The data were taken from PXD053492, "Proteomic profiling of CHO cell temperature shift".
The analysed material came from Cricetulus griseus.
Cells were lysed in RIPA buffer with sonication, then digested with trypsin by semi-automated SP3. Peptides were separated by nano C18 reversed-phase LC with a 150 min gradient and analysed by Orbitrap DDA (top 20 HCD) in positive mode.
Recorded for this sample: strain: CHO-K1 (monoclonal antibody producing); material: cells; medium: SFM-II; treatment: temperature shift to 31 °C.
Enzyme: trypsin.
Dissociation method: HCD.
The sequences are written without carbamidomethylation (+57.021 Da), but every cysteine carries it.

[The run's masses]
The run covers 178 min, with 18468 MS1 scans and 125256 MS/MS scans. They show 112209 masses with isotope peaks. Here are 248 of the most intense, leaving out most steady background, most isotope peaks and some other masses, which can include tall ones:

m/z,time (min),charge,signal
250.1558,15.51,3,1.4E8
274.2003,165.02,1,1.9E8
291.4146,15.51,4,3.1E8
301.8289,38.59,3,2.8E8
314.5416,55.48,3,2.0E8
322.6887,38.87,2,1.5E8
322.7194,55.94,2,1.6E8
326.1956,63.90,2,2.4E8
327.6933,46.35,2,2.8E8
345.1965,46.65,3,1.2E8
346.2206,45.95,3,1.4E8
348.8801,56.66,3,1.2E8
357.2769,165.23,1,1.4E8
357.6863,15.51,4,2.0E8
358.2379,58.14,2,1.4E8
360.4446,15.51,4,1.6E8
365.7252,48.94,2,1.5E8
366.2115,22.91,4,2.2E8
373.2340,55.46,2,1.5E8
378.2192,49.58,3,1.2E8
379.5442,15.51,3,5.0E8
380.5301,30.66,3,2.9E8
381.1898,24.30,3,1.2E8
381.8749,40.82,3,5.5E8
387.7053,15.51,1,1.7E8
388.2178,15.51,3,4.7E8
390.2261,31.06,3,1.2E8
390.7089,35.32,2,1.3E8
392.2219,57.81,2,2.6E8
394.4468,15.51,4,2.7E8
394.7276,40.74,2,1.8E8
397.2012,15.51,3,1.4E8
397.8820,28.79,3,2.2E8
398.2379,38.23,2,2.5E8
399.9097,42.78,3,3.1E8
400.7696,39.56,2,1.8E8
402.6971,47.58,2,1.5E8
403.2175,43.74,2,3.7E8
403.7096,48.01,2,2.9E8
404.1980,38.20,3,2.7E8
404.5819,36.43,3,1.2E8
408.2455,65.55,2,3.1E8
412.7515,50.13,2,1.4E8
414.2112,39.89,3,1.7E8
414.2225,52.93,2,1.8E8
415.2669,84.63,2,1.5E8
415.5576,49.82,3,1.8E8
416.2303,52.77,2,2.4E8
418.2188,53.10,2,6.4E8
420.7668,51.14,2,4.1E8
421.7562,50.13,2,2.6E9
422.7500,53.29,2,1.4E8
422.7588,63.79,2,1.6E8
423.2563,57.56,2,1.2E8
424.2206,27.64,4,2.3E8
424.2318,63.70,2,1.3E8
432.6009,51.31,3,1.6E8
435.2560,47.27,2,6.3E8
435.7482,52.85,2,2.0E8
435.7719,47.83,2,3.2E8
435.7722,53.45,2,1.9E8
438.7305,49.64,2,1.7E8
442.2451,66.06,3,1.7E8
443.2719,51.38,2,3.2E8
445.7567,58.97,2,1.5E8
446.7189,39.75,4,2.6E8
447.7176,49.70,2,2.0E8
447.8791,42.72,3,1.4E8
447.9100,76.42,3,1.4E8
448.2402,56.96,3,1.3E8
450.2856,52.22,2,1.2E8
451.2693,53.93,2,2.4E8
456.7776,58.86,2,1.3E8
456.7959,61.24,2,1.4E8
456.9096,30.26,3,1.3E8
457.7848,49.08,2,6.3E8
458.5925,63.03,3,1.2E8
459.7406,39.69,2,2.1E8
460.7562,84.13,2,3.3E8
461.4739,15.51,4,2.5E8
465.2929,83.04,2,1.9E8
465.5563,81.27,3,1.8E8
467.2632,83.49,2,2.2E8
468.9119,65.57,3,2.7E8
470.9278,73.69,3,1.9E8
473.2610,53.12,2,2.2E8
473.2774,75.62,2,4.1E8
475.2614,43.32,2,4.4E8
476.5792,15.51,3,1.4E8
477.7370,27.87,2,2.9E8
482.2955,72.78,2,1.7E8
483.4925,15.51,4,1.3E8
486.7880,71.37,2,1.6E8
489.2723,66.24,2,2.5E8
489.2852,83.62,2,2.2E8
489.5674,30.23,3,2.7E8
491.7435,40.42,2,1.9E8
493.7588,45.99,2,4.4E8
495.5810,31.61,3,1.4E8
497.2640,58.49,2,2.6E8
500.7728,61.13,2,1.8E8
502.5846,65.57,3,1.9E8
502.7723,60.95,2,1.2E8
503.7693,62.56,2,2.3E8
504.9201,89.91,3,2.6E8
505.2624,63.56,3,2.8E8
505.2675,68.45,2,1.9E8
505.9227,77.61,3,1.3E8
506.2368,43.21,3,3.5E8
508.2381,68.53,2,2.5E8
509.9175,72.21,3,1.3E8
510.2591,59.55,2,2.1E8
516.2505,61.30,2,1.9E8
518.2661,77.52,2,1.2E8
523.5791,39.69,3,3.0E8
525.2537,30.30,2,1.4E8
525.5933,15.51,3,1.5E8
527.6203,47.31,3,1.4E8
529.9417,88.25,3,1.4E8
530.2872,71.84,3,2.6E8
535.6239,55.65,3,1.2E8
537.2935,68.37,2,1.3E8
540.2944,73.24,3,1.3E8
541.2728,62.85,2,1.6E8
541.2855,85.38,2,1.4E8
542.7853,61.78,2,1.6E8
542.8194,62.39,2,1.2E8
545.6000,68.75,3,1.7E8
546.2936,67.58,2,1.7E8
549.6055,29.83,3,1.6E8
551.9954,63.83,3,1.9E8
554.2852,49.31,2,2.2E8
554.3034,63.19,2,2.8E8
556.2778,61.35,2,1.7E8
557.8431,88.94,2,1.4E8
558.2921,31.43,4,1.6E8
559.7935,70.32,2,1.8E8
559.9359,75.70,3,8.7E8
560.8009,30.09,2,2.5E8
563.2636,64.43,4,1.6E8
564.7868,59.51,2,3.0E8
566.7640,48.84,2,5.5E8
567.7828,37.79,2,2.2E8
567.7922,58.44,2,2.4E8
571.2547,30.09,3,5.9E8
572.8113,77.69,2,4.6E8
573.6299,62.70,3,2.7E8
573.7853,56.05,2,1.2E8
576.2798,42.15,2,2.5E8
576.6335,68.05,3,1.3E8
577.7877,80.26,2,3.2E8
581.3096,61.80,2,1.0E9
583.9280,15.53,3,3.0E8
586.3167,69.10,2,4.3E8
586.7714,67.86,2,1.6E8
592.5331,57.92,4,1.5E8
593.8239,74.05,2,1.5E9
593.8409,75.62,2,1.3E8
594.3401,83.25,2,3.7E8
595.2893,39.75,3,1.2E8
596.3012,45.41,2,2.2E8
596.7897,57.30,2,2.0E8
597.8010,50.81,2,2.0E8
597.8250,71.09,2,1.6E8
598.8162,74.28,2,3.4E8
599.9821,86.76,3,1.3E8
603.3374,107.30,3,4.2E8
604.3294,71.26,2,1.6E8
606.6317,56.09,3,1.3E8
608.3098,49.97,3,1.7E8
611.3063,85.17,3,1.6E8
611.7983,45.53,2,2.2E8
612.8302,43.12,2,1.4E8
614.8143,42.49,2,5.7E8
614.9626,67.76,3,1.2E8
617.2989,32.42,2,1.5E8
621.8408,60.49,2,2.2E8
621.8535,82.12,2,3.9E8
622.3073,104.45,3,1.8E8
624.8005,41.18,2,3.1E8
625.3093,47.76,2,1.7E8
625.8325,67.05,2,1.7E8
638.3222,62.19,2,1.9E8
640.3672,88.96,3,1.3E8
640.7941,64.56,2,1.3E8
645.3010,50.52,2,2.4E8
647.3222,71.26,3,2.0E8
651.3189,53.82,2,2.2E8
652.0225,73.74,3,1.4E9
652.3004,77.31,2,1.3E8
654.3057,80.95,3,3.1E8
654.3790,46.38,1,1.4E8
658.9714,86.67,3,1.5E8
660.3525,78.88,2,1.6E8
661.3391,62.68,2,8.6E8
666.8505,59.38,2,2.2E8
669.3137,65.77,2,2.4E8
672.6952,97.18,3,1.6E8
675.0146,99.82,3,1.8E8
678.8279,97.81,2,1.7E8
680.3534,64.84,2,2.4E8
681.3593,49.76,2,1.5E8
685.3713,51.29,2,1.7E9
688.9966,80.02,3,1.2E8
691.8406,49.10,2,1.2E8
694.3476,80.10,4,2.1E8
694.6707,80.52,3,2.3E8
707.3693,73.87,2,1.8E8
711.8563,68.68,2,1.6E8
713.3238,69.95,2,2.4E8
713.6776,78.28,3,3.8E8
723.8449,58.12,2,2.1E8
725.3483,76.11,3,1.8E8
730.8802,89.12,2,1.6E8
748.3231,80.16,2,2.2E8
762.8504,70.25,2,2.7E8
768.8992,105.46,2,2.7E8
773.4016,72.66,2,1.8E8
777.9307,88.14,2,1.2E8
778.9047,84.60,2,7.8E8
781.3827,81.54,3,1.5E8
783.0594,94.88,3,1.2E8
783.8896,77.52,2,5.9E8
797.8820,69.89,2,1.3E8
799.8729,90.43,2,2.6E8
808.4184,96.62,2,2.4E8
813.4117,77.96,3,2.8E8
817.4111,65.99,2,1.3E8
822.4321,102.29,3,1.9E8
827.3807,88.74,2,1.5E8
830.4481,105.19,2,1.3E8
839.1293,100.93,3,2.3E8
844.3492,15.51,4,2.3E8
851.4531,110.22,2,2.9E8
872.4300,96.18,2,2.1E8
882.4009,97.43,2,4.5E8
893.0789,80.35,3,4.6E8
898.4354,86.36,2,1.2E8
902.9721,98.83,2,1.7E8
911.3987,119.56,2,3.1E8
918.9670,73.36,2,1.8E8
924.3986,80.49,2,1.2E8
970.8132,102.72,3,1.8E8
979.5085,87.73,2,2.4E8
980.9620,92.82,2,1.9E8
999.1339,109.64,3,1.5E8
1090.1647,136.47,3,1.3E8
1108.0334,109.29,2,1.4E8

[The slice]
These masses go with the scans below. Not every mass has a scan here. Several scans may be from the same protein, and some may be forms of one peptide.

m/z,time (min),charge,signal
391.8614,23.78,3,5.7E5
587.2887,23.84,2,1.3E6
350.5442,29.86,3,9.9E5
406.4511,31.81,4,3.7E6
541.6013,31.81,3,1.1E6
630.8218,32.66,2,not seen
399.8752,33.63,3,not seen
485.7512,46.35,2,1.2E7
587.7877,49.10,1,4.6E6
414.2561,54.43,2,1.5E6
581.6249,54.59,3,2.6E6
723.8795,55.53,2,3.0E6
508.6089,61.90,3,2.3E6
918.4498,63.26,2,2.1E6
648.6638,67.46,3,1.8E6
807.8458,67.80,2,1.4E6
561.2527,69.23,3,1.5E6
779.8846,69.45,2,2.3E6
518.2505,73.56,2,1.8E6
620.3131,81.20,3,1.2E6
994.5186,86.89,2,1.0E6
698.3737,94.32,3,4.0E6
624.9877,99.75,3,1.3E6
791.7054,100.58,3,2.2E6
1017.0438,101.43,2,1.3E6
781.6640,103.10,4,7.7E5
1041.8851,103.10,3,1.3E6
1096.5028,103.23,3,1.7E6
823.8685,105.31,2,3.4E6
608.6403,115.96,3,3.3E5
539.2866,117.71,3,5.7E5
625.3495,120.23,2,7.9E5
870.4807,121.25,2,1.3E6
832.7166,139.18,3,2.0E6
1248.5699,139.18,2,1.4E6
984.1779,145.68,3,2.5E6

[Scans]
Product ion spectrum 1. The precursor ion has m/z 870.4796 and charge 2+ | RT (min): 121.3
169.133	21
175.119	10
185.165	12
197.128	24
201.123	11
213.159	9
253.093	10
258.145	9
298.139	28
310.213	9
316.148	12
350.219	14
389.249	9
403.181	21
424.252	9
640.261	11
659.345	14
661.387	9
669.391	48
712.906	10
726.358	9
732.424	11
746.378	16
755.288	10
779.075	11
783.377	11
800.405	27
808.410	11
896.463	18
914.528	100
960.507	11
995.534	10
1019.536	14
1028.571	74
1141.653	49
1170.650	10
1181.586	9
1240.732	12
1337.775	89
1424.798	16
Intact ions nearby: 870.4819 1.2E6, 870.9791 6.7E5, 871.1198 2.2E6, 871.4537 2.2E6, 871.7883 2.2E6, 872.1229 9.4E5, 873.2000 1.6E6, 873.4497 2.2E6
Best candidate: DSLSPVLNPSDLILTR - 99%
Protein: GPN-loop GTPase (Gpn1, G3GW97)
Fragment assignments: 169.133 -> PV-CO internal, 175.119 -> y1, 197.128 -> PV internal, 201.123 -> SL internal, 298.139 -> b3-H2O, 310.213 -> PVL internal, 316.148 -> b3, 389.249 -> y3, 403.181 -> b4, 424.252 -> PVLN internal, 669.391 -> y12++, 712.906 -> y13++, 808.410 -> b8-H2O, 914.528 -> y8, 1028.571 -> y9, 1141.653 -> y10, 1240.732 -> y11, 1337.775 -> y12, 1424.798 -> y13
Further peaks fit a co-eluting peptide: VIHDNFGIVEGLM(ox)TTVHAITATQK [z=3] - 213.159 -> b2, 350.219 -> b3, 661.387 -> y6, 726.358 -> b6, 732.424 -> y7, 783.377 -> b7, 896.463 -> b8, 995.534 -> b9, 1170.650 -> y11, 1181.586 -> b11

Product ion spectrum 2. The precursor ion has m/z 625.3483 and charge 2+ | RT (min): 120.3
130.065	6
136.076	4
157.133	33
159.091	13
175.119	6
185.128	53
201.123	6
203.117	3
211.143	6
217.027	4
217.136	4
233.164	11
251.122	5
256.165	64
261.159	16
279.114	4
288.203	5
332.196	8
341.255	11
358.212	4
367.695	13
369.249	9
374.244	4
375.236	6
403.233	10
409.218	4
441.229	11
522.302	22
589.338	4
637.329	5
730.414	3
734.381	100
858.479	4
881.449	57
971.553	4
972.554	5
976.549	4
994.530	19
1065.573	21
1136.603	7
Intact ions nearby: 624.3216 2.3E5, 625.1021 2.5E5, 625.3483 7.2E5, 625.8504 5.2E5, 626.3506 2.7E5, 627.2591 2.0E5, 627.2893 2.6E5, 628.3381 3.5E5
Best candidate: LAALFPDLFSR - 99%
Protein: Multiple inositol polyphosphate phosphatase 1 (H671_3g11297, A0A061I9C8)
Fragment assignments: 157.133 -> a2, 175.119 -> y1, 185.128 -> b2, 233.164 -> LF-CO internal, 256.165 -> b3, 261.159 -> LF internal, 332.196 -> ALF internal, 341.255 -> a4, 358.212 -> LFP internal, 367.695 -> y6++, 369.249 -> b4, 403.233 -> AALF internal, 409.218 -> y3, 441.229 -> y7++, 522.302 -> y4, 637.329 -> y5, 734.381 -> y6, 881.449 -> y7, 994.530 -> y8, 1065.573 -> y9, 1136.603 -> y10

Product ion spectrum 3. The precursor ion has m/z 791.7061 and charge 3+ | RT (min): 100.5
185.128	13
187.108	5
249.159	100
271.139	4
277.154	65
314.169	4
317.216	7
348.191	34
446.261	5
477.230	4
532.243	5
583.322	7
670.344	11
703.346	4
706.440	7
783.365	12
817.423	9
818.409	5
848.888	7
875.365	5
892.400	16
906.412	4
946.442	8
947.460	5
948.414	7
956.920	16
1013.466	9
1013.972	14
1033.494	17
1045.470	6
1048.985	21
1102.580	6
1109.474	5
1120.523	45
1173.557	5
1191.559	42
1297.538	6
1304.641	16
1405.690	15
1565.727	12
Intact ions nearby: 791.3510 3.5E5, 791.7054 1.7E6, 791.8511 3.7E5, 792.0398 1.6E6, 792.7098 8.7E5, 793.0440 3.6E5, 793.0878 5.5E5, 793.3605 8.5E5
Best candidate: YLALESMCTLASSEFSHEAVK - 99%
Protein: AP-2 complex subunit alpha (Ap2a1, A0A8C2QD33)
Fragment assignments: 185.128 -> LA internal, 249.159 -> a2, 277.154 -> b2, 314.169 -> ALE internal, 317.216 -> y3, 348.191 -> b3, 446.261 -> y4, 583.322 -> y5, 670.344 -> y6, 703.346 -> y13++, 783.365 -> y14++, 817.423 -> y7, 848.888 -> y15++, 892.400 -> y16++, 948.414 -> y17-NH3++, 956.920 -> y17++, 1013.466 -> y18++, 1013.972 -> y18++ 13C, 1033.494 -> y9, 1048.985 -> y19++, 1120.523 -> y10, 1173.557 -> y11-H2O, 1191.559 -> y11, 1304.641 -> y12, 1405.690 -> y13, 1565.727 -> y14

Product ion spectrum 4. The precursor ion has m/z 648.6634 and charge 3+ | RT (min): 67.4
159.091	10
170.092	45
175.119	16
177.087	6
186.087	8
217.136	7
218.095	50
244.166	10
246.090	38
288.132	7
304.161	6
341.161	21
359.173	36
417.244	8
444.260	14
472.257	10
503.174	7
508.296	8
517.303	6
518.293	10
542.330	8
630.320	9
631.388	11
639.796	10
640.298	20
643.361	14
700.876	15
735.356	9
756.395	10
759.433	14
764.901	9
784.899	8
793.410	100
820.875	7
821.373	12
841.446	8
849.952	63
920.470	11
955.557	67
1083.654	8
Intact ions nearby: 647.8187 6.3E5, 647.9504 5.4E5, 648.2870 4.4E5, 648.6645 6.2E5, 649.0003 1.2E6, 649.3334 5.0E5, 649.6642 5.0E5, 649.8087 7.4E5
Best candidate: NMIGQDSDKPVQITIER - 99%
Protein: von Willebrand factor A domain-containing protein 8 (Vwa8, G3HGT4)
Fragment assignments: 175.119 -> y1, 186.087 -> GQ internal, 218.095 -> a2, 246.090 -> b2, 304.161 -> y2, 341.161 -> b3-H2O, 359.173 -> b3, 417.244 -> y3, 518.293 -> y4, 542.330 -> y9++, 643.361 -> y11++, 700.876 -> y12++, 756.395 -> y13-NH3++, 759.433 -> y6, 764.901 -> y13++, 784.899 -> y14-NH3++, 793.410 -> y14++, 841.446 -> y15-NH3++, 849.952 -> y15++, 955.557 -> y8, 1083.654 -> y9

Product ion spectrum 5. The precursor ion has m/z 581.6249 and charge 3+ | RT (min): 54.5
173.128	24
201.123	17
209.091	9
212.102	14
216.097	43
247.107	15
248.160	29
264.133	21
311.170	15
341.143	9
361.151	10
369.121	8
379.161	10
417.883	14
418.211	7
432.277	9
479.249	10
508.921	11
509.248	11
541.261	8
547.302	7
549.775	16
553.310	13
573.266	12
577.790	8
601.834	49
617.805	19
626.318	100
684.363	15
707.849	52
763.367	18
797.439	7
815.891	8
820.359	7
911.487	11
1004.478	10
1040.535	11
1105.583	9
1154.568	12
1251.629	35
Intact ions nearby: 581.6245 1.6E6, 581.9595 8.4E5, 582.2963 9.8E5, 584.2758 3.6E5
Best candidate: LSQYPNENLHDAITK - 99%
Protein: von Willebrand factor A domain-containing protein 8 (Vwa8, G3HGT4)
Fragment assignments: 173.128 -> a2, 201.123 -> b2, 212.102 -> PN internal, 216.097 -> SQ internal, 248.160 -> y2, 311.170 -> b3-H2O, 341.143 -> PNE internal, 361.151 -> SQY-H2O internal, 379.161 -> SQY internal, 432.277 -> y4, 547.302 -> y5, 577.790 -> y10++, 617.805 -> y11-NH3++, 626.318 -> y11++, 684.363 -> y6, 707.849 -> y12++, 763.367 -> y13-NH3++, 797.439 -> y7, 911.487 -> y8, 1040.535 -> y9, 1154.568 -> y10, 1251.629 -> y11

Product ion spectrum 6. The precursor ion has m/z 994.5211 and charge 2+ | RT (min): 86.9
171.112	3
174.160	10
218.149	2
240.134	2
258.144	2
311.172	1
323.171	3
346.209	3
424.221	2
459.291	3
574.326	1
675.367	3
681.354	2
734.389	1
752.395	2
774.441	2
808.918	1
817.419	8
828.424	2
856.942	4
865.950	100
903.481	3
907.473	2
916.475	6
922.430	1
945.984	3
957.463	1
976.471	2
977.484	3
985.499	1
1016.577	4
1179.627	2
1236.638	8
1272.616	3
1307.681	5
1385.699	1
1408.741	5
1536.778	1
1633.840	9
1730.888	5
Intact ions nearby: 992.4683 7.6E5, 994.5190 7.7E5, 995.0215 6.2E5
Best candidate: GVTPPQTAGYIEVTDLQAK - 99%
Protein: von Willebrand factor A domain-containing protein 8 (Vwa8, G3HGT4)
Fragment assignments: 218.149 -> y2, 240.134 -> b3-H2O, 258.144 -> b3, 323.171 -> PPQ internal, 346.209 -> y3, 424.221 -> TPPQ internal, 459.291 -> y4, 574.326 -> y5, 675.367 -> y6, 681.354 -> b7, 734.389 -> b8-H2O, 752.395 -> b8, 774.441 -> y7, 808.918 -> y15-NH3++, 817.419 -> y15++, 856.942 -> y16-H2O++, 865.950 -> y16++, 903.481 -> y8, 907.473 -> y17-H2O++, 916.475 -> y17++, 985.499 -> precursor-H2O++, 1016.577 -> y9, 1179.627 -> y10, 1236.638 -> y11, 1307.681 -> y12, 1408.741 -> y13, 1536.778 -> y14, 1633.840 -> y15, 1730.888 -> y16

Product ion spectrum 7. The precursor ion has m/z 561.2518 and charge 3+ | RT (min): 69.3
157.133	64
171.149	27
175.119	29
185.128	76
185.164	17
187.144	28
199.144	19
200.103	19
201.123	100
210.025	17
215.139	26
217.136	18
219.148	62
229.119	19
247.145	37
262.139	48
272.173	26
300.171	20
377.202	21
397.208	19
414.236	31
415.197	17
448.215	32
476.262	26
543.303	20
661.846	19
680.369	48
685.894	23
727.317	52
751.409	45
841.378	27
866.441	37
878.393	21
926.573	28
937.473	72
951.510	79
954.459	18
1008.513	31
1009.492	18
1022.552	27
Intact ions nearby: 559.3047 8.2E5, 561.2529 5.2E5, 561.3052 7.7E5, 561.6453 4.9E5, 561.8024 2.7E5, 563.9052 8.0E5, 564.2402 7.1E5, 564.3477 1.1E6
Best candidate: DLGSMSHLTGYETDR - 90%
Protein: Ubiquinone biosynthesis monooxygenase COQ6, mitochondrial (Coq6, A0A8C2QP73)
Fragment assignments: 175.119 -> y1, 201.123 -> a2, 229.119 -> b2, 727.317 -> y13++, 841.378 -> b8, 954.459 -> y8
Further peaks fit a co-eluting peptide: LAADAGTFLSR [z=2] - 185.128 -> b2, 680.369 -> y6, 751.409 -> y7, 937.473 -> y9, 1008.513 -> y10

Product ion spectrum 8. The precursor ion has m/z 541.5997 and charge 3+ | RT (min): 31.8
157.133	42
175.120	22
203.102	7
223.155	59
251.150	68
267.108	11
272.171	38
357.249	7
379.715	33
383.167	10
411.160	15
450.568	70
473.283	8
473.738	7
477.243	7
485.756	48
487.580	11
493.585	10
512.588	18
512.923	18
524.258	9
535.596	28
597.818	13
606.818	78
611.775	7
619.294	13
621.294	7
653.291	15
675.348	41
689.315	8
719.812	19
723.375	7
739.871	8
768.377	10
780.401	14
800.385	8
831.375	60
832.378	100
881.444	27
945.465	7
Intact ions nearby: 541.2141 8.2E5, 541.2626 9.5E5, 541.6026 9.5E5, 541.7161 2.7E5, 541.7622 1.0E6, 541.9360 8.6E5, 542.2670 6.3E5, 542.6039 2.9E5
Best candidate: SGEHEIPDREGLQR - 99%
Protein: Protein spinster homolog 1 (H671_3g10119, A0A061I8I8)
Fragment assignments: 175.120 -> y1, 379.715 -> y6++, 383.167 -> a4, 411.160 -> b4, 450.568 -> y11+++, 473.283 -> y4, 477.243 -> y8-NH3++, 485.756 -> y8++, 493.585 -> y12+++, 512.588 -> y13+++, 512.923 -> y13+++ 13C, 535.596 -> precursor-H2O+++, 597.818 -> y10-H2O++, 606.818 -> y10++, 653.291 -> b6, 675.348 -> y11++, 739.871 -> y12++, 768.377 -> y13++

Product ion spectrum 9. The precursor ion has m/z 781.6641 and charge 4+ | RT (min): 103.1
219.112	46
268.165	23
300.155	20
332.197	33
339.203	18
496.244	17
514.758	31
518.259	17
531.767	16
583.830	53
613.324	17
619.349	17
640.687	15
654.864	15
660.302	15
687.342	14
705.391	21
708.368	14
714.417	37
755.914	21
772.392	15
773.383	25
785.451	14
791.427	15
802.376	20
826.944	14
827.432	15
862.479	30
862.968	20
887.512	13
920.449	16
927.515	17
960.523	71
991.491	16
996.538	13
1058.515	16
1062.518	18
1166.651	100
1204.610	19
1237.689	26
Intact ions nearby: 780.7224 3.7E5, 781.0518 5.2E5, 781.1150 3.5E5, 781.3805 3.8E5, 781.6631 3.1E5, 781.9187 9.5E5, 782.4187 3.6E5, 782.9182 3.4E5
Best candidate: AFLADPSAFAAAAPVAAATTAAPAAAAAPAKAEAK - 99%
Protein: Translational activator GCN1-like protein (H671_4g13390, A0A061I4X0)
Fragment assignments: 219.112 -> b2, 268.165 -> APV internal, 300.155 -> LAD internal, 332.197 -> b3, 339.203 -> AAPV internal, 518.259 -> b5, 583.830 -> y13++, 619.349 -> y14++, 640.687 -> y22+++, 654.864 -> y15++, 705.391 -> y16++, 714.417 -> y7, 755.914 -> y17++, 773.383 -> b8, 785.451 -> y8, 791.427 -> y18++, 826.944 -> y19++, 862.479 -> y20++, 920.449 -> b9, 927.515 -> y10, 960.523 -> y22++, 991.491 -> b10, 1062.518 -> b11, 1166.651 -> y13, 1204.610 -> b13, 1237.689 -> y14

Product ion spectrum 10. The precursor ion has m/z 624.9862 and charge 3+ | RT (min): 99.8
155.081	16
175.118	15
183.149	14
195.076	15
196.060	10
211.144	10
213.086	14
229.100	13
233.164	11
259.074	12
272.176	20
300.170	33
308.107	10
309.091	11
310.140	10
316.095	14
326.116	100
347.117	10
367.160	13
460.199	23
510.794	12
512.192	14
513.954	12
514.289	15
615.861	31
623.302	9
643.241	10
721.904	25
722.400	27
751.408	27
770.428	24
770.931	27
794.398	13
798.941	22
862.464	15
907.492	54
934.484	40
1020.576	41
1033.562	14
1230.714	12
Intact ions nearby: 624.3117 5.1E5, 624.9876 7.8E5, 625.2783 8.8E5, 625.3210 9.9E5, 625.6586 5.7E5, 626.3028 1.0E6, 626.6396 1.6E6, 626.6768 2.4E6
Best candidate: EM(ox)GPPDPILGVTEAFKR - 99%
Protein: Aspartate aminotransferase (A0A8C2MQQ8)
Fragment assignments: 175.118 -> y1, 213.086 -> b2-CH4SO, 259.074 -> b2-H2O, 310.140 -> PPD internal, 316.095 -> b3-H2O, 367.160 -> b4-CH4SO, 510.794 -> y9++, 513.954 -> y14+++, 514.289 -> y14+++ 13C, 615.861 -> y11++, 643.241 -> b6, 721.904 -> y13++, 722.400 -> y13++ 13C, 751.408 -> y6, 770.428 -> y14++, 770.931 -> y14++ 13C, 798.941 -> y15++, 907.492 -> y8, 1020.576 -> y9, 1230.714 -> y11

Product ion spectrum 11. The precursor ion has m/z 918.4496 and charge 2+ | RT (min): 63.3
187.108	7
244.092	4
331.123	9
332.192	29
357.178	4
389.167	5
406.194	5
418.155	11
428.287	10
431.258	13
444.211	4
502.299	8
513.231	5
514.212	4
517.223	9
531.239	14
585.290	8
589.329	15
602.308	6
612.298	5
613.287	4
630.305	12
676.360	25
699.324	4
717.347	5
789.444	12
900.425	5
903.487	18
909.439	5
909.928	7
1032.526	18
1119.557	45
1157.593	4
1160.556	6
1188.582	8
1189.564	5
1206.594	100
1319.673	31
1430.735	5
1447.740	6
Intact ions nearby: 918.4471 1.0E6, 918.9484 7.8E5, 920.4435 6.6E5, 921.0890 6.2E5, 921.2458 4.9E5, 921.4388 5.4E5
Best candidate: VSSDQLSSENLSSAVGQK - 99%
Protein: von Willebrand factor A domain-containing protein 8 (Vwa8, G3HGT4)
Fragment assignments: 187.108 -> b2, 244.092 -> DQ internal, 331.123 -> SDQ internal, 332.192 -> y3, 357.178 -> DQL internal, 389.167 -> b4, 418.155 -> SSDQ internal, 431.258 -> y4, 444.211 -> SDQL internal, 502.299 -> y5, 517.223 -> b5, 589.329 -> y6, 602.308 -> a6, 612.298 -> b6-H2O, 613.287 -> b6-NH3, 630.305 -> b6, 676.360 -> y7, 699.324 -> b7-H2O, 717.347 -> b7, 789.444 -> y8, 903.487 -> y9, 909.439 -> precursor-H2O++, 909.928 -> precursor-NH3++, 1032.526 -> y10, 1119.557 -> y11, 1160.556 -> b11, 1188.582 -> y12-H2O, 1189.564 -> y12-NH3, 1206.594 -> y12, 1319.673 -> y13, 1447.740 -> y14

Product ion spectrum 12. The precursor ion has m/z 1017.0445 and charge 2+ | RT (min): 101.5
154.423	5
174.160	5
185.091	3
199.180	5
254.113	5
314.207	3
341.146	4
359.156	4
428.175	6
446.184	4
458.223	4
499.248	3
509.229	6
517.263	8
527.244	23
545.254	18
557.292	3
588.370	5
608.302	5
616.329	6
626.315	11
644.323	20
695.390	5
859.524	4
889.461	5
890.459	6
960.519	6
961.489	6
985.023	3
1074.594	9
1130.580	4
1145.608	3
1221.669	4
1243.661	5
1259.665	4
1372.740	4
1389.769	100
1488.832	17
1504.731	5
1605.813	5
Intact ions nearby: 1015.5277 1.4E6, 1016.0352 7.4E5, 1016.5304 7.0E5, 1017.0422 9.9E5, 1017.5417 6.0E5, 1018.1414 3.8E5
Best candidate: SPSSSVVPAFNTGTITQVIK - 90%
Protein: AP-1 complex subunit gamma (Ap1g1, A0A8C2MXJ3)
Fragment assignments: 185.091 -> b2, 254.113 -> b3-H2O, 341.146 -> b4-H2O, 359.156 -> b4, 428.175 -> b5-H2O, 446.184 -> b5, 458.223 -> PSSSV internal, 517.263 -> a6, 527.244 -> b6-H2O, 545.254 -> b6, 557.292 -> PSSSVV internal, 588.370 -> y5, 616.329 -> a7, 626.315 -> b7-H2O, 644.323 -> b7, 695.390 -> y13++, 859.524 -> y8, 1074.594 -> y10, 1221.669 -> y11, 1372.740 -> y13-NH3, 1389.769 -> y13, 1488.832 -> y14

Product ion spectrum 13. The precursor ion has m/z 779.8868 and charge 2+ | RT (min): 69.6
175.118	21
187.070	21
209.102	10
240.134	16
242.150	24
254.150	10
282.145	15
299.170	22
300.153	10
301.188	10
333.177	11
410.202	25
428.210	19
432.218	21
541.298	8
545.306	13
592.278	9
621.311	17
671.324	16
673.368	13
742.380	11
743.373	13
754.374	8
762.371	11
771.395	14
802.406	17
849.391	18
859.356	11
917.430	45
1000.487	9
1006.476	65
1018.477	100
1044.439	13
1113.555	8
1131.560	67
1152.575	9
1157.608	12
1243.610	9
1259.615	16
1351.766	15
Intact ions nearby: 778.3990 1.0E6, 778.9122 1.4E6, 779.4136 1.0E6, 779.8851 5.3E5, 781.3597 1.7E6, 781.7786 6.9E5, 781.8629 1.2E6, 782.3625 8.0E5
Best candidate: EGLQLTDEQLQER - 99%
Protein: von Willebrand factor A domain-containing protein 8 (Vwa8, G3HGT4)
Fragment assignments: 175.118 -> y1, 187.070 -> b2, 242.150 -> LQ internal, 282.145 -> b3-H2O, 299.170 -> GLQ internal, 300.153 -> b3, 410.202 -> b4-H2O, 428.210 -> b4, 432.218 -> y3, 541.298 -> b5, 545.306 -> y4, 621.311 -> y10-H2O++, 673.368 -> y5, 802.406 -> y6, 917.430 -> y7, 1018.477 -> y8, 1113.555 -> y9-H2O, 1131.560 -> y9, 1259.615 -> y10

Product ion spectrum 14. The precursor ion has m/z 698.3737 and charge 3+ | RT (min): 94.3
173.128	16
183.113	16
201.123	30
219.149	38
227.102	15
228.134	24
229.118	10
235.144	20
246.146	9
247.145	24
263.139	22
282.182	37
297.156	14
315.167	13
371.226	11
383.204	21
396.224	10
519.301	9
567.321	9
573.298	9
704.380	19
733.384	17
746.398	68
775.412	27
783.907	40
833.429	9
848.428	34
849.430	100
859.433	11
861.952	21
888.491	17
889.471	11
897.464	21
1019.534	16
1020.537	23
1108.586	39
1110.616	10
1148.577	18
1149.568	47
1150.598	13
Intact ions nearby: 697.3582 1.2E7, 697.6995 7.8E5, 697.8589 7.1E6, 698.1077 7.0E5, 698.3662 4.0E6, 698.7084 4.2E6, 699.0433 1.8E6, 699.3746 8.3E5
Best candidate: ISVAGVTSGNVGYLAHAIHQV - 99%
Protein: Aspartate aminotransferase (A0A8C2MQQ8)
Fragment assignments: 173.128 -> a2, 183.113 -> b2-H2O, 201.123 -> b2, 228.134 -> y2-H2O, 229.118 -> y2-NH3, 246.146 -> y2, 282.182 -> b3-H2O, 315.167 -> SVAG internal, 371.226 -> b4, 383.204 -> y3, 567.321 -> y5, 704.380 -> y6, 733.384 -> y14++, 775.412 -> y7, 783.907 -> y15++, 833.429 -> y16++, 861.952 -> y17++, 888.491 -> y8, 897.464 -> y18++, 1108.586 -> y10

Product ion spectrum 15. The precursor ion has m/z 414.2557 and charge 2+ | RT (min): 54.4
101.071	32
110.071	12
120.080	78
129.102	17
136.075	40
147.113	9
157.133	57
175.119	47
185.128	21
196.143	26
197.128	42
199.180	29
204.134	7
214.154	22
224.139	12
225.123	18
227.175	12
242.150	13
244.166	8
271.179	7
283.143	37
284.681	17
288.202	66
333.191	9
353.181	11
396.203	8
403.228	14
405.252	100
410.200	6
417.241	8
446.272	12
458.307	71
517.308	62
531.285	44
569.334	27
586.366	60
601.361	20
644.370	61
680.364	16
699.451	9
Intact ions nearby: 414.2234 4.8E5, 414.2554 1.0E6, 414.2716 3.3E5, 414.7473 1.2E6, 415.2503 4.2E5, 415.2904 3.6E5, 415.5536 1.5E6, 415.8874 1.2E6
Best candidate: QLQGLLR - 99%
Protein: Multiple inositol polyphosphate phosphatase 1 (H671_3g11297, A0A061I9C8)
Fragment assignments: 101.071 -> a1, 175.119 -> y1, 199.180 -> LL-CO internal, 214.154 -> a2, 224.139 -> b2-H2O, 225.123 -> b2-NH3, 227.175 -> LL internal, 242.150 -> b2, 271.179 -> y2-NH3, 288.202 -> y2, 353.181 -> b3-NH3, 405.252 -> precursor-H2O++, 410.200 -> b4-NH3, 458.307 -> y4, 569.334 -> y5-NH3, 586.366 -> y5, 699.451 -> y6

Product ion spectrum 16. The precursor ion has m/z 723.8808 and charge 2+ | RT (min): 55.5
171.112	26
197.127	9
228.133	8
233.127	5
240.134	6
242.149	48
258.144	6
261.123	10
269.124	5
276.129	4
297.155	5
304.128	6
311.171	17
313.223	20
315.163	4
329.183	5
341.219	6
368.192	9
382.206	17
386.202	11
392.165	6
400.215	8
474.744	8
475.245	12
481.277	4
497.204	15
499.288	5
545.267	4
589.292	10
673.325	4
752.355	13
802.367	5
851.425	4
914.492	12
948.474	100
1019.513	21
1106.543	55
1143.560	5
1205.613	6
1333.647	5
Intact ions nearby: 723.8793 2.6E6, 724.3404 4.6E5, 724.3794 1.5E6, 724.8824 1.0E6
Best candidate: IGAVSAPVYNAQEK - 99%
Protein: von Willebrand factor A domain-containing protein 8 (Vwa8, G3HGT4)
Fragment assignments: 171.112 -> b2, 197.127 -> PV internal, 228.133 -> GAV internal, 242.149 -> b3, 258.144 -> y2-H2O, 313.223 -> a4, 315.163 -> GAVS internal, 329.183 -> AVSA internal, 341.219 -> b4, 386.202 -> y3-H2O, 474.744 -> y8++, 475.245 -> y4, 481.277 -> b6-H2O, 499.288 -> b6, 545.267 -> y10-NH3++, 589.292 -> y5, 673.325 -> PVYNAQ internal, 752.355 -> y6, 851.425 -> y7, 948.474 -> y8, 1019.513 -> y9, 1106.543 -> y10, 1205.613 -> y11

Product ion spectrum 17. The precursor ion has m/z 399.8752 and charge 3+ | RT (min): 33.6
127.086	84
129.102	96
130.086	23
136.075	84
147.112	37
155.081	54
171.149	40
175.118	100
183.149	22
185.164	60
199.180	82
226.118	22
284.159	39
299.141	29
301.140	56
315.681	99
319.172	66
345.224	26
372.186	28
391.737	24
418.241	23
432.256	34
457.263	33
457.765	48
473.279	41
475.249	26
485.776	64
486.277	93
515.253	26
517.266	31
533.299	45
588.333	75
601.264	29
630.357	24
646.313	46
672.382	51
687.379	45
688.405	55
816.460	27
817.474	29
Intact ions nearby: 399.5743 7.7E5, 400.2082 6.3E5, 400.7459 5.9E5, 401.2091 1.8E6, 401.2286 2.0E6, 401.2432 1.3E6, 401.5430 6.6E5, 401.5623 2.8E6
Best candidate: ALHCIANVGSR - 65%
Protein: AP-2 complex subunit alpha (Ap2a1, A0A8C2QD33), if the peptide is right
Fragment assignments: 175.118 -> y1, 319.172 -> y3, 418.241 -> y4, 515.253 -> y5-NH3

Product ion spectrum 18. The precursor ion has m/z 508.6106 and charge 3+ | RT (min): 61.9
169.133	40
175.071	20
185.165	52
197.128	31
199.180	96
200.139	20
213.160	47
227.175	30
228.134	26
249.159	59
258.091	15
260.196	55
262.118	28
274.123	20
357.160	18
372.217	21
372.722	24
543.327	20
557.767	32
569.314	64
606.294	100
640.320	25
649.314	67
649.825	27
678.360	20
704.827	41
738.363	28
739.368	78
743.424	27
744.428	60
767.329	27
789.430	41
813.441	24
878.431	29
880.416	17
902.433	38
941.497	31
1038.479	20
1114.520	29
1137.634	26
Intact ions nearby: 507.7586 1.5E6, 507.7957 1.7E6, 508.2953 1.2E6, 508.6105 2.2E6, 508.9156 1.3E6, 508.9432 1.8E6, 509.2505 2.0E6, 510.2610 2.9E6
Best candidate: ILCPVQTSHIDIK - 90%
Protein: von Willebrand factor A domain-containing protein 8 (Vwa8, G3HGT4)
Fragment assignments: 199.180 -> a2, 227.175 -> b2, 260.196 -> y2, 357.160 -> CPV internal, 569.314 -> y10++, 640.320 -> y11-H2O++, 813.441 -> y7, 941.497 -> y8, 1137.634 -> y10

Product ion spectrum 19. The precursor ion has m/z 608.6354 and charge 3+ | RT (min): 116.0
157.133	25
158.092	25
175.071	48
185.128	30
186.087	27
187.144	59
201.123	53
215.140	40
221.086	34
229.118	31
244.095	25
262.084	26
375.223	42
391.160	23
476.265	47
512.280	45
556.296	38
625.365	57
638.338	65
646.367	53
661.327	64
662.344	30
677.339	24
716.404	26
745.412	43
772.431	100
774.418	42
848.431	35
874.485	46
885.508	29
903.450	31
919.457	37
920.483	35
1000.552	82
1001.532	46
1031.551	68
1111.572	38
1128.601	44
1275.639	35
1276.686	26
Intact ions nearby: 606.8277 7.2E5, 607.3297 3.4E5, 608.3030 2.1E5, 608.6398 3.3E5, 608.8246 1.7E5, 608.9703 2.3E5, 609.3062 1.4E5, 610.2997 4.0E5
Best candidate: SSCTLFQDIFLHLDK - 99%
Protein: Multiple inositol polyphosphate phosphatase 1 (H671_3g11297, A0A061I9C8)
Fragment assignments: 175.071 -> b2, 375.223 -> y3, 391.160 -> FQD internal, 512.280 -> y4, 556.296 -> y9-NH3++, 625.365 -> y5, 638.338 -> y10++, 772.431 -> y6, 885.508 -> y7, 1000.552 -> y8, 1111.572 -> y9-NH3, 1128.601 -> y9

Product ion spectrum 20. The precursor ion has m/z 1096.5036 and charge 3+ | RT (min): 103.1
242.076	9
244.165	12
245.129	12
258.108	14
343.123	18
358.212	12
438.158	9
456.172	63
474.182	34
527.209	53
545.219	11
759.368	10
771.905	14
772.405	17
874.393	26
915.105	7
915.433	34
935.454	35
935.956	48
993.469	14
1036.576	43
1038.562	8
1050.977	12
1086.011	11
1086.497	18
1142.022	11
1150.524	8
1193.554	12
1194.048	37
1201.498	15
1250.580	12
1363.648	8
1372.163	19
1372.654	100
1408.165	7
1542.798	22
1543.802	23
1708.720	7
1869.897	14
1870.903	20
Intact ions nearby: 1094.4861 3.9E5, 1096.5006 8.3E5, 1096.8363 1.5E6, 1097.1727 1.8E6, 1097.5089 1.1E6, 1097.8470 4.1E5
Best candidate: (ac)-AGSDTAPFLSQADDPDDGPASGHPGLSGPLGNPK - 90%
Protein: Protein spinster homolog 1 (H671_3g10119, A0A061I8I8)
Fragment assignments: 244.165 -> y2, 245.129 -> PF internal, 258.108 -> b3, 358.212 -> y3, 456.172 -> b5-H2O, 474.182 -> b5, 527.209 -> b6-H2O, 545.219 -> b6, 771.905 -> y17++, 772.405 -> y17++ 13C, 935.454 -> y20++, 935.956 -> y20++ 13C, 1036.576 -> y11, 1086.011 -> y23++, 1193.554 -> y25++, 1363.648 -> y28-NH3++, 1372.163 -> y28++, 1542.798 -> y17, 1543.802 -> y17 13C, 1869.897 -> y20, 1870.903 -> y20 13C

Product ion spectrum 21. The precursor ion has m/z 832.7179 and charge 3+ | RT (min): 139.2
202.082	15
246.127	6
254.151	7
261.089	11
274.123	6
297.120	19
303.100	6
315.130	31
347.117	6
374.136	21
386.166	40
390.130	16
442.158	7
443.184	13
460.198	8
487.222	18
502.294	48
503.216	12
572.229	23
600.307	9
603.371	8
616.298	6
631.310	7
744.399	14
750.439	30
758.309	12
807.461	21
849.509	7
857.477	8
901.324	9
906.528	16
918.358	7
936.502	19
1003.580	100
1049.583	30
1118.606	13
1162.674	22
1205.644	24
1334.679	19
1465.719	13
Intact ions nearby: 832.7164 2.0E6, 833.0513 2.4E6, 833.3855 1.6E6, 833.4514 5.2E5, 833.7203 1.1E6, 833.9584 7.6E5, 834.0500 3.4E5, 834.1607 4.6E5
Best candidate: (ac)-ASNAGEWCLMESDPGVFTELIK - 99%
Protein: Ubiquitin carboxyl-terminal hydrolase (Uchl5, G3HUN1)
Fragment assignments: 202.082 -> SN internal, 246.127 -> CL-CO internal, 254.151 -> PGV internal, 261.089 -> ME internal, 274.123 -> CL internal, 297.120 -> b3-H2O, 315.130 -> b3, 347.117 -> WC internal, 386.166 -> b4, 443.184 -> b5, 460.198 -> WCL internal, 502.294 -> y9++, 572.229 -> b6, 603.371 -> y5, 631.310 -> PGVFTE internal, 750.439 -> y6, 758.309 -> b7, 849.509 -> y7, 906.528 -> y8, 1003.580 -> y9, 1118.606 -> y10, 1205.644 -> y11, 1334.679 -> y12, 1465.719 -> y13

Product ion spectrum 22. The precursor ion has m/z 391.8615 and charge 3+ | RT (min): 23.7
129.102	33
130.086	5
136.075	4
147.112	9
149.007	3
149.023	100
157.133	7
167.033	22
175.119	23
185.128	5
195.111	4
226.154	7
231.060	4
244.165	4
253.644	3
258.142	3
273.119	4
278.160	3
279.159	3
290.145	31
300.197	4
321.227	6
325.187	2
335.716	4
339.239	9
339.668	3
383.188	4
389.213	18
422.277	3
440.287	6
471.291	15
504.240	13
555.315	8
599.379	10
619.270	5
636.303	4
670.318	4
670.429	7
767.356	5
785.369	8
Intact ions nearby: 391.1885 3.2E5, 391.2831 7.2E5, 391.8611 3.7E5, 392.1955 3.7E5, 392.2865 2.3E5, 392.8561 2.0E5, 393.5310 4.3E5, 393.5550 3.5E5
Best candidate: KPITDDDVDR - 99%
Protein: Coatomer subunit beta (Copb1, A0A8C2MCC1)
Fragment assignments: 175.119 -> y1, 195.111 -> y3++, 226.154 -> b2, 273.119 -> y2-NH3, 278.160 -> b5++, 290.145 -> y2, 321.227 -> b3-H2O, 339.239 -> b3, 389.213 -> y3, 422.277 -> b4-H2O, 440.287 -> b4, 504.240 -> y4, 555.315 -> b5, 619.270 -> y5, 767.356 -> b7-H2O, 785.369 -> b7

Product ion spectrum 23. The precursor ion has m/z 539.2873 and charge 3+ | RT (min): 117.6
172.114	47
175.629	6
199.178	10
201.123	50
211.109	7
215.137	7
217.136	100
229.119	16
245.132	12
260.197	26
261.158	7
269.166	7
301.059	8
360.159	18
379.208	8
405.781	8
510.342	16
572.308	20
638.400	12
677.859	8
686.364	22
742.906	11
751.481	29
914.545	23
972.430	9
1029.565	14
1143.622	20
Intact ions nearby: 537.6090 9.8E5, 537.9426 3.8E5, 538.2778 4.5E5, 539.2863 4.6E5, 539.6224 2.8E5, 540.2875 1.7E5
Best candidate: MIDLNDYLQHILK - 99%
Protein: Coatomer subunit beta (Copb1, A0A8C2MCC1)
Fragment assignments: 201.123 -> ID-CO internal, 217.136 -> a2, 229.119 -> ID internal, 245.132 -> b2, 260.197 -> y2, 360.159 -> b3, 379.208 -> LQH internal, 510.342 -> y4, 572.308 -> y9++, 638.400 -> y5, 677.859 -> y11-NH3++, 686.364 -> y11++, 742.906 -> y12++, 751.481 -> y6, 914.545 -> y7, 1029.565 -> y8, 1143.622 -> y9

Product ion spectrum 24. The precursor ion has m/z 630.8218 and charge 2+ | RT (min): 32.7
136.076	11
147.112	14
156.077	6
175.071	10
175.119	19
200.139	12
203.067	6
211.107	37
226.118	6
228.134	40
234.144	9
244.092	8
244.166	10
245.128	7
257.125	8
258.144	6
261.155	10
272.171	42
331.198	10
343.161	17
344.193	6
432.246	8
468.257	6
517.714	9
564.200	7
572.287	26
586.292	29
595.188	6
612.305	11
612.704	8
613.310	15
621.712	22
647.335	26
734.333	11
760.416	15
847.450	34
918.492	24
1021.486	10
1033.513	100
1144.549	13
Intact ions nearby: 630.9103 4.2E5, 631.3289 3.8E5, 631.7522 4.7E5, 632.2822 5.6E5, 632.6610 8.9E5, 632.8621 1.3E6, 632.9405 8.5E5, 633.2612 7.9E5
Best candidate: VQDASLSQTSPK - 99%
Protein: Transforming, acidic coiled-coil containing protein 1 (Tacc1, A0A8C2LAP1)
Fragment assignments: 147.112 -> y1, 200.139 -> a2, 211.107 -> b2-NH3, 228.134 -> b2, 244.092 -> QD internal, 244.166 -> y2, 331.198 -> y3, 343.161 -> b3, 432.246 -> y4, 572.287 -> y11-H2O++, 647.335 -> y6, 760.416 -> y7, 847.450 -> y8, 918.492 -> y9, 1033.513 -> y10, 1144.549 -> y11-NH3

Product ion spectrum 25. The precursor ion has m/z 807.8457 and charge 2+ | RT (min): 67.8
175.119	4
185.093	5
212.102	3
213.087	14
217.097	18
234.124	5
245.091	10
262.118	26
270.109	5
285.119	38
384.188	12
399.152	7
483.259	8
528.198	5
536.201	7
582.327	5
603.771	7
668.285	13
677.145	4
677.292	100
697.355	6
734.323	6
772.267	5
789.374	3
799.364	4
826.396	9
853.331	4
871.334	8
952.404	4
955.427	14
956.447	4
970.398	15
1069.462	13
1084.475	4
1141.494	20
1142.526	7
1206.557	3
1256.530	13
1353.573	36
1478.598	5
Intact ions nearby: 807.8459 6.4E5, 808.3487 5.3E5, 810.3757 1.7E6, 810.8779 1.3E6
Best candidate: FNPDGEEEDVVVHE - 99%
Protein: Centrosomal protein of 170 kDa (Cep170, A0A9J7G2T9)
Fragment assignments: 185.093 -> PD-CO internal, 212.102 -> NP internal, 213.087 -> PD internal, 234.124 -> a2, 245.091 -> b2-NH3, 262.118 -> b2, 270.109 -> PDG internal, 285.119 -> y2, 384.188 -> y3, 399.152 -> PDGE internal, 483.259 -> y4, 582.327 -> y5, 668.285 -> y12-H2O++, 677.292 -> y12++, 697.355 -> y6, 734.323 -> b13++, 772.267 -> b7-NH3, 826.396 -> y7, 955.427 -> y8, 1084.475 -> y9, 1141.494 -> y10, 1256.530 -> y11, 1353.573 -> y12

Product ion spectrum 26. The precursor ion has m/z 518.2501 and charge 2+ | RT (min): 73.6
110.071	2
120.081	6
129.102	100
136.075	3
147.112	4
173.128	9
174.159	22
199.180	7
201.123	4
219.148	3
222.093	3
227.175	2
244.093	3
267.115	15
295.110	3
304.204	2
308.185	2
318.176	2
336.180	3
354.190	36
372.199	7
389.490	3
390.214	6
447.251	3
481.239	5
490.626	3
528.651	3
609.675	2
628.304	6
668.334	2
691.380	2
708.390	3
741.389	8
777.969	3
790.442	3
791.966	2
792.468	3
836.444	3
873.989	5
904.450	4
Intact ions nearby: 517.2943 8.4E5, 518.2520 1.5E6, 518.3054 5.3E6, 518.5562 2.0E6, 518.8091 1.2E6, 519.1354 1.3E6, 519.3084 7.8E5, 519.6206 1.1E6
Best candidate: MYLFYGNK - 95%
Protein: AP-2 complex subunit alpha (Ap2a1, A0A8C2QD33)
Fragment assignments: 120.081 -> imm(F), 129.102 -> y1-H2O, 136.075 -> imm(Y), 147.112 -> y1, 267.115 -> a2, 295.110 -> b2, 318.176 -> y3, 481.239 -> y4, 628.304 -> y5, 741.389 -> y6, 904.450 -> y7

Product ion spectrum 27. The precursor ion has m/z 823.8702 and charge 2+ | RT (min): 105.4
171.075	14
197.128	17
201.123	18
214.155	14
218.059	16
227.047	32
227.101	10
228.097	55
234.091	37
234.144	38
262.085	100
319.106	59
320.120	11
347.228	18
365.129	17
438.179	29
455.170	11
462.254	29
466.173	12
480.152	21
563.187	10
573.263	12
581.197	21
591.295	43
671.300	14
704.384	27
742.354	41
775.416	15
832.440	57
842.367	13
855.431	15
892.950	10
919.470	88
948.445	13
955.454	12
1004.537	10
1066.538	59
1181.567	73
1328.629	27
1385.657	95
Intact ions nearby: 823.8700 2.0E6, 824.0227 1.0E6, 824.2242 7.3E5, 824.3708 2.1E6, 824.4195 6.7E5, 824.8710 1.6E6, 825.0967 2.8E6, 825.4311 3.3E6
Best candidate: TCGFDFSGAIEDISK - 99%
Protein: Aspartate aminotransferase (A0A8C2MQQ8)
Fragment assignments: 201.123 -> IS internal, 218.059 -> CG internal, 234.091 -> a2, 234.144 -> y2, 262.085 -> b2, 319.106 -> b3, 347.228 -> y3, 365.129 -> CGF internal, 438.179 -> a4, 462.254 -> y4, 466.173 -> b4, 480.152 -> CGFD internal, 563.187 -> b5-H2O, 581.197 -> b5, 591.295 -> y5, 704.384 -> y6, 775.416 -> y7, 832.440 -> y8, 919.470 -> y9, 1066.538 -> y10, 1181.567 -> y11, 1328.629 -> y12, 1385.657 -> y13

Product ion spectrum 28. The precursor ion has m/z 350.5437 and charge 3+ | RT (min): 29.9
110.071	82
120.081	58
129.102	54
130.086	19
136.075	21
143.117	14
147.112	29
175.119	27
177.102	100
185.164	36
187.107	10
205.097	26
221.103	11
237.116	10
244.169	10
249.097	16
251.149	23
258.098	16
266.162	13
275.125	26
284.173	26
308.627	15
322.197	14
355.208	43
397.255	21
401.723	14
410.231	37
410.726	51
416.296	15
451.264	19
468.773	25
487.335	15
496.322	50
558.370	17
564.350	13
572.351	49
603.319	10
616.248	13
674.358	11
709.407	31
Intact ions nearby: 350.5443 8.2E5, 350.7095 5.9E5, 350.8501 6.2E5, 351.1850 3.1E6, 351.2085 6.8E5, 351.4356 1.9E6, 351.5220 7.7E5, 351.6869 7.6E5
Best candidate: LVQHGLQVR - 99%
Protein: Histone-lysine N-methyltransferase SETDB1 (Setdb1, A0A8C2LUV4)
Fragment assignments: 110.071 -> imm(H), 175.119 -> y1, 185.164 -> a2, 355.208 -> y6++, 410.726 -> y7-NH3++, 468.773 -> y8++, 572.351 -> y5, 709.407 -> y6
Further peaks fit a co-eluting peptide: HHPEDVEAALRK [z=4] - 147.112 -> y1, 275.125 -> b2, 416.296 -> y3, 487.335 -> y4, 558.370 -> y5, 616.248 -> b5

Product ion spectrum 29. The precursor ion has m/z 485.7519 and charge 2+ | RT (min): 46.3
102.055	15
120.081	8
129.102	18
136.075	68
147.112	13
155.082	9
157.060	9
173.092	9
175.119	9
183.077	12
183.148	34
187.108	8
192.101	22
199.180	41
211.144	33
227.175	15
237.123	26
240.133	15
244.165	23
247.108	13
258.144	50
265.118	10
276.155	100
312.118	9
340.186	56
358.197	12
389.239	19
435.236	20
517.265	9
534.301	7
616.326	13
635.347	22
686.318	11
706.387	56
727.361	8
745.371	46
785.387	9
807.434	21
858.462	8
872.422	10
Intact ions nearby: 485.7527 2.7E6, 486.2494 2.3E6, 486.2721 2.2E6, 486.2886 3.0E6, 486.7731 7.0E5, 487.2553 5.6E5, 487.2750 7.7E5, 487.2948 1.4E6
Best candidate: YTATVPYR - 99%
Protein: 7-dehydrocholesterol reductase (Dhcr7, A0A9J7JLT9)
Fragment assignments: 136.075 -> imm(Y), 175.119 -> y1, 237.123 -> a2, 247.108 -> b2-H2O, 265.118 -> b2, 435.236 -> y3, 534.301 -> y4, 635.347 -> y5, 706.387 -> y6, 807.434 -> y7

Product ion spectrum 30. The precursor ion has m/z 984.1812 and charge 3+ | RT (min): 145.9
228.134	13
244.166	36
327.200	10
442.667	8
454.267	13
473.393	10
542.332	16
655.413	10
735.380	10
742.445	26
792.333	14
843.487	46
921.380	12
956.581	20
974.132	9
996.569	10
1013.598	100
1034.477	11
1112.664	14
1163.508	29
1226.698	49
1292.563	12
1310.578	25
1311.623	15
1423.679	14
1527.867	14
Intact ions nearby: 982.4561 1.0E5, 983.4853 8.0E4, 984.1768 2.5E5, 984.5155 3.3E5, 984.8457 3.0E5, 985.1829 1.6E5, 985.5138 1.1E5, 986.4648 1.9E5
Best candidate: GLTDEFEELEFLSTINVGLTSIANLPK - 99%
Protein: Acidic leucine-rich nuclear phosphoprotein 32 family member (Anp32a, A0A8C2QN80)
Fragment assignments: 228.134 -> IN internal, 244.166 -> y2, 327.200 -> INV internal, 454.267 -> y4-NH3, 542.332 -> y5, 655.413 -> y6, 742.445 -> y7, 792.333 -> b7, 843.487 -> y8, 921.380 -> b8, 956.581 -> y9, 996.569 -> y10-NH3, 1013.598 -> y10, 1034.477 -> b9, 1112.664 -> y11, 1163.508 -> b10, 1226.698 -> y12, 1292.563 -> b11-H2O, 1310.578 -> b11, 1423.679 -> b12, 1527.867 -> y15

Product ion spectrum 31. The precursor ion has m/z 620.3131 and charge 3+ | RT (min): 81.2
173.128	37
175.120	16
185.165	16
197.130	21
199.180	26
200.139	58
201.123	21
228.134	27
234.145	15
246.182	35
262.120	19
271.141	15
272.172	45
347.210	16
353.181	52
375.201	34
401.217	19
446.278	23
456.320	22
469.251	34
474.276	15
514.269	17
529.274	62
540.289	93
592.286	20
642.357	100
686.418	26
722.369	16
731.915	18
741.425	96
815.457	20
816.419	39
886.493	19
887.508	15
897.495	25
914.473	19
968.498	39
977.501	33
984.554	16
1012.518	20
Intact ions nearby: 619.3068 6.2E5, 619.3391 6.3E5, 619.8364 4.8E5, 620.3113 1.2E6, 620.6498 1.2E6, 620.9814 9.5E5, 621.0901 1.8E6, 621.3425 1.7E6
Best candidate: SLQNAMTESGVVLQEPR - 99%
Protein: Large ribosomal subunit protein uL18m (Mrpl18, A0A8C2LUA0)
Fragment assignments: 173.128 -> a2, 175.120 -> y1, 201.123 -> b2, 272.172 -> y2, 401.217 -> y3, 514.269 -> b5, 529.274 -> y4, 642.357 -> y5, 741.425 -> y6, 984.554 -> y9

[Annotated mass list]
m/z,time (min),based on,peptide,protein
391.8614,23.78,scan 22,KPITDDDVDR,Copb1
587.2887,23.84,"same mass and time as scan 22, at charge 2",KPITDDDVDR,Copb1
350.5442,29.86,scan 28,LVQHGLQVR,Setdb1
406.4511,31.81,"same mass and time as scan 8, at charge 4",SGEHEIPDREGLQR,Protein spinster homolog 1 (A0A061I8I8)
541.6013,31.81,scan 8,SGEHEIPDREGLQR,Protein spinster homolog 1 (A0A061I8I8)
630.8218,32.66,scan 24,VQDASLSQTSPK,Tacc1
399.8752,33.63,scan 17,ALHCIANVGSR (uncertain),"Ap2a1, if the peptide is right"
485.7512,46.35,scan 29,YTATVPYR,Dhcr7
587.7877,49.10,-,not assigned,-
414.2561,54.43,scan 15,QLQGLLR,Multiple inositol polyphosphate phosphatase 1 (A0A061I9C8)
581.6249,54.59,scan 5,LSQYPNENLHDAITK,Vwa8
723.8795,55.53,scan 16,IGAVSAPVYNAQEK,Vwa8
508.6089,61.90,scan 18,ILCPVQTSHIDIK,Vwa8
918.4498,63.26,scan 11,VSSDQLSSENLSSAVGQK,Vwa8
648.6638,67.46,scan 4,NMIGQDSDKPVQITIER,Vwa8
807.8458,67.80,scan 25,FNPDGEEEDVVVHE,Cep170
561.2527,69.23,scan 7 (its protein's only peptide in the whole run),DLGSMSHLTGYETDR,Coq6 (rests on one peptide)
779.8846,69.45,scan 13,EGLQLTDEQLQER,Vwa8
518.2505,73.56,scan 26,MYLFYGNK,Ap2a1
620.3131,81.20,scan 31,SLQNAMTESGVVLQEPR,Mrpl18
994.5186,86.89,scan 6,GVTPPQTAGYIEVTDLQAK,Vwa8
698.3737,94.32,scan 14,ISVAGVTSGNVGYLAHAIHQV,Aspartate aminotransferase (A0A8C2MQQ8)
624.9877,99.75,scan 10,EM(ox)GPPDPILGVTEAFKR,Aspartate aminotransferase (A0A8C2MQQ8)
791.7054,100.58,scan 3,YLALESMCTLASSEFSHEAVK,Ap2a1
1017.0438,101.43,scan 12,SPSSSVVPAFNTGTITQVIK,Ap1g1
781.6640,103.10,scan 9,AFLADPSAFAAAAPVAAATTAAPAAAAAPAKAEAK,Translational activator GCN1-like protein (A0A061I4X0)
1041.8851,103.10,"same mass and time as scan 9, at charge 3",AFLADPSAFAAAAPVAAATTAAPAAAAAPAKAEAK,Translational activator GCN1-like protein (A0A061I4X0)
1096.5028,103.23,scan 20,(ac)-AGSDTAPFLSQADDPDDGPASGHPGLSGPLGNPK,Protein spinster homolog 1 (A0A061I8I8)
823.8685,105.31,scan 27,TCGFDFSGAIEDISK,Aspartate aminotransferase (A0A8C2MQQ8)
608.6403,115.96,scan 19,SSCTLFQDIFLHLDK,Multiple inositol polyphosphate phosphatase 1 (A0A061I9C8)
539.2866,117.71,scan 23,MIDLNDYLQHILK,Copb1
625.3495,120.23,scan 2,LAALFPDLFSR,Multiple inositol polyphosphate phosphatase 1 (A0A061I9C8)
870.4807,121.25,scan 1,DSLSPVLNPSDLILTR,Gpn1
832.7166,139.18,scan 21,(ac)-ASNAGEWCLMESDPGVFTELIK,Uchl5
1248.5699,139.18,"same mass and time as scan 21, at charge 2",(ac)-ASNAGEWCLMESDPGVFTELIK,Uchl5
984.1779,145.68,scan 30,GLTDEFEELEFLSTINVGLTSIANLPK,Anp32a

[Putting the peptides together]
- Scans 2, 15 and 19: 3 peptides of Multiple inositol polyphosphate phosphatase 1 (H671_3g11297, A0A061I9C8). These scans cover residues 141-147, 192-202 and 366-380 of its 529 residues.
- Scans 3 and 26: 2 peptides of AP-2 complex subunit alpha (Ap2a1, A0A8C2QD33). These scans cover residues 347-367 and 776-783 of its 977 residues. Scan 17 may belong here too.
- Scans 4, 5, 6, 11, 13, 16 and 18: 7 peptides of von Willebrand factor A domain-containing protein 8 (Vwa8, G3HGT4). These scans cover residues 554-566, 668-682, 732-745, 1062-1074, 1334-1351, 1442-1460 and 1526-1542 of its 1905 residues.
- Scans 8 and 20: 2 peptides of Protein spinster homolog 1 (H671_3g10119, A0A061I8I8). These scans cover residues 2-49 of its 570 residues.
- Scans 10, 14 and 27: 3 peptides of Aspartate aminotransferase (A0A8C2MQQ8). These scans cover residues 37-53, 186-200 and 408-428 of its 436 residues.
- Scans 22 and 23: 2 peptides of Coatomer subunit beta (Copb1, A0A8C2MCC1). These scans cover residues 603-612 and 859-871 of its 953 residues.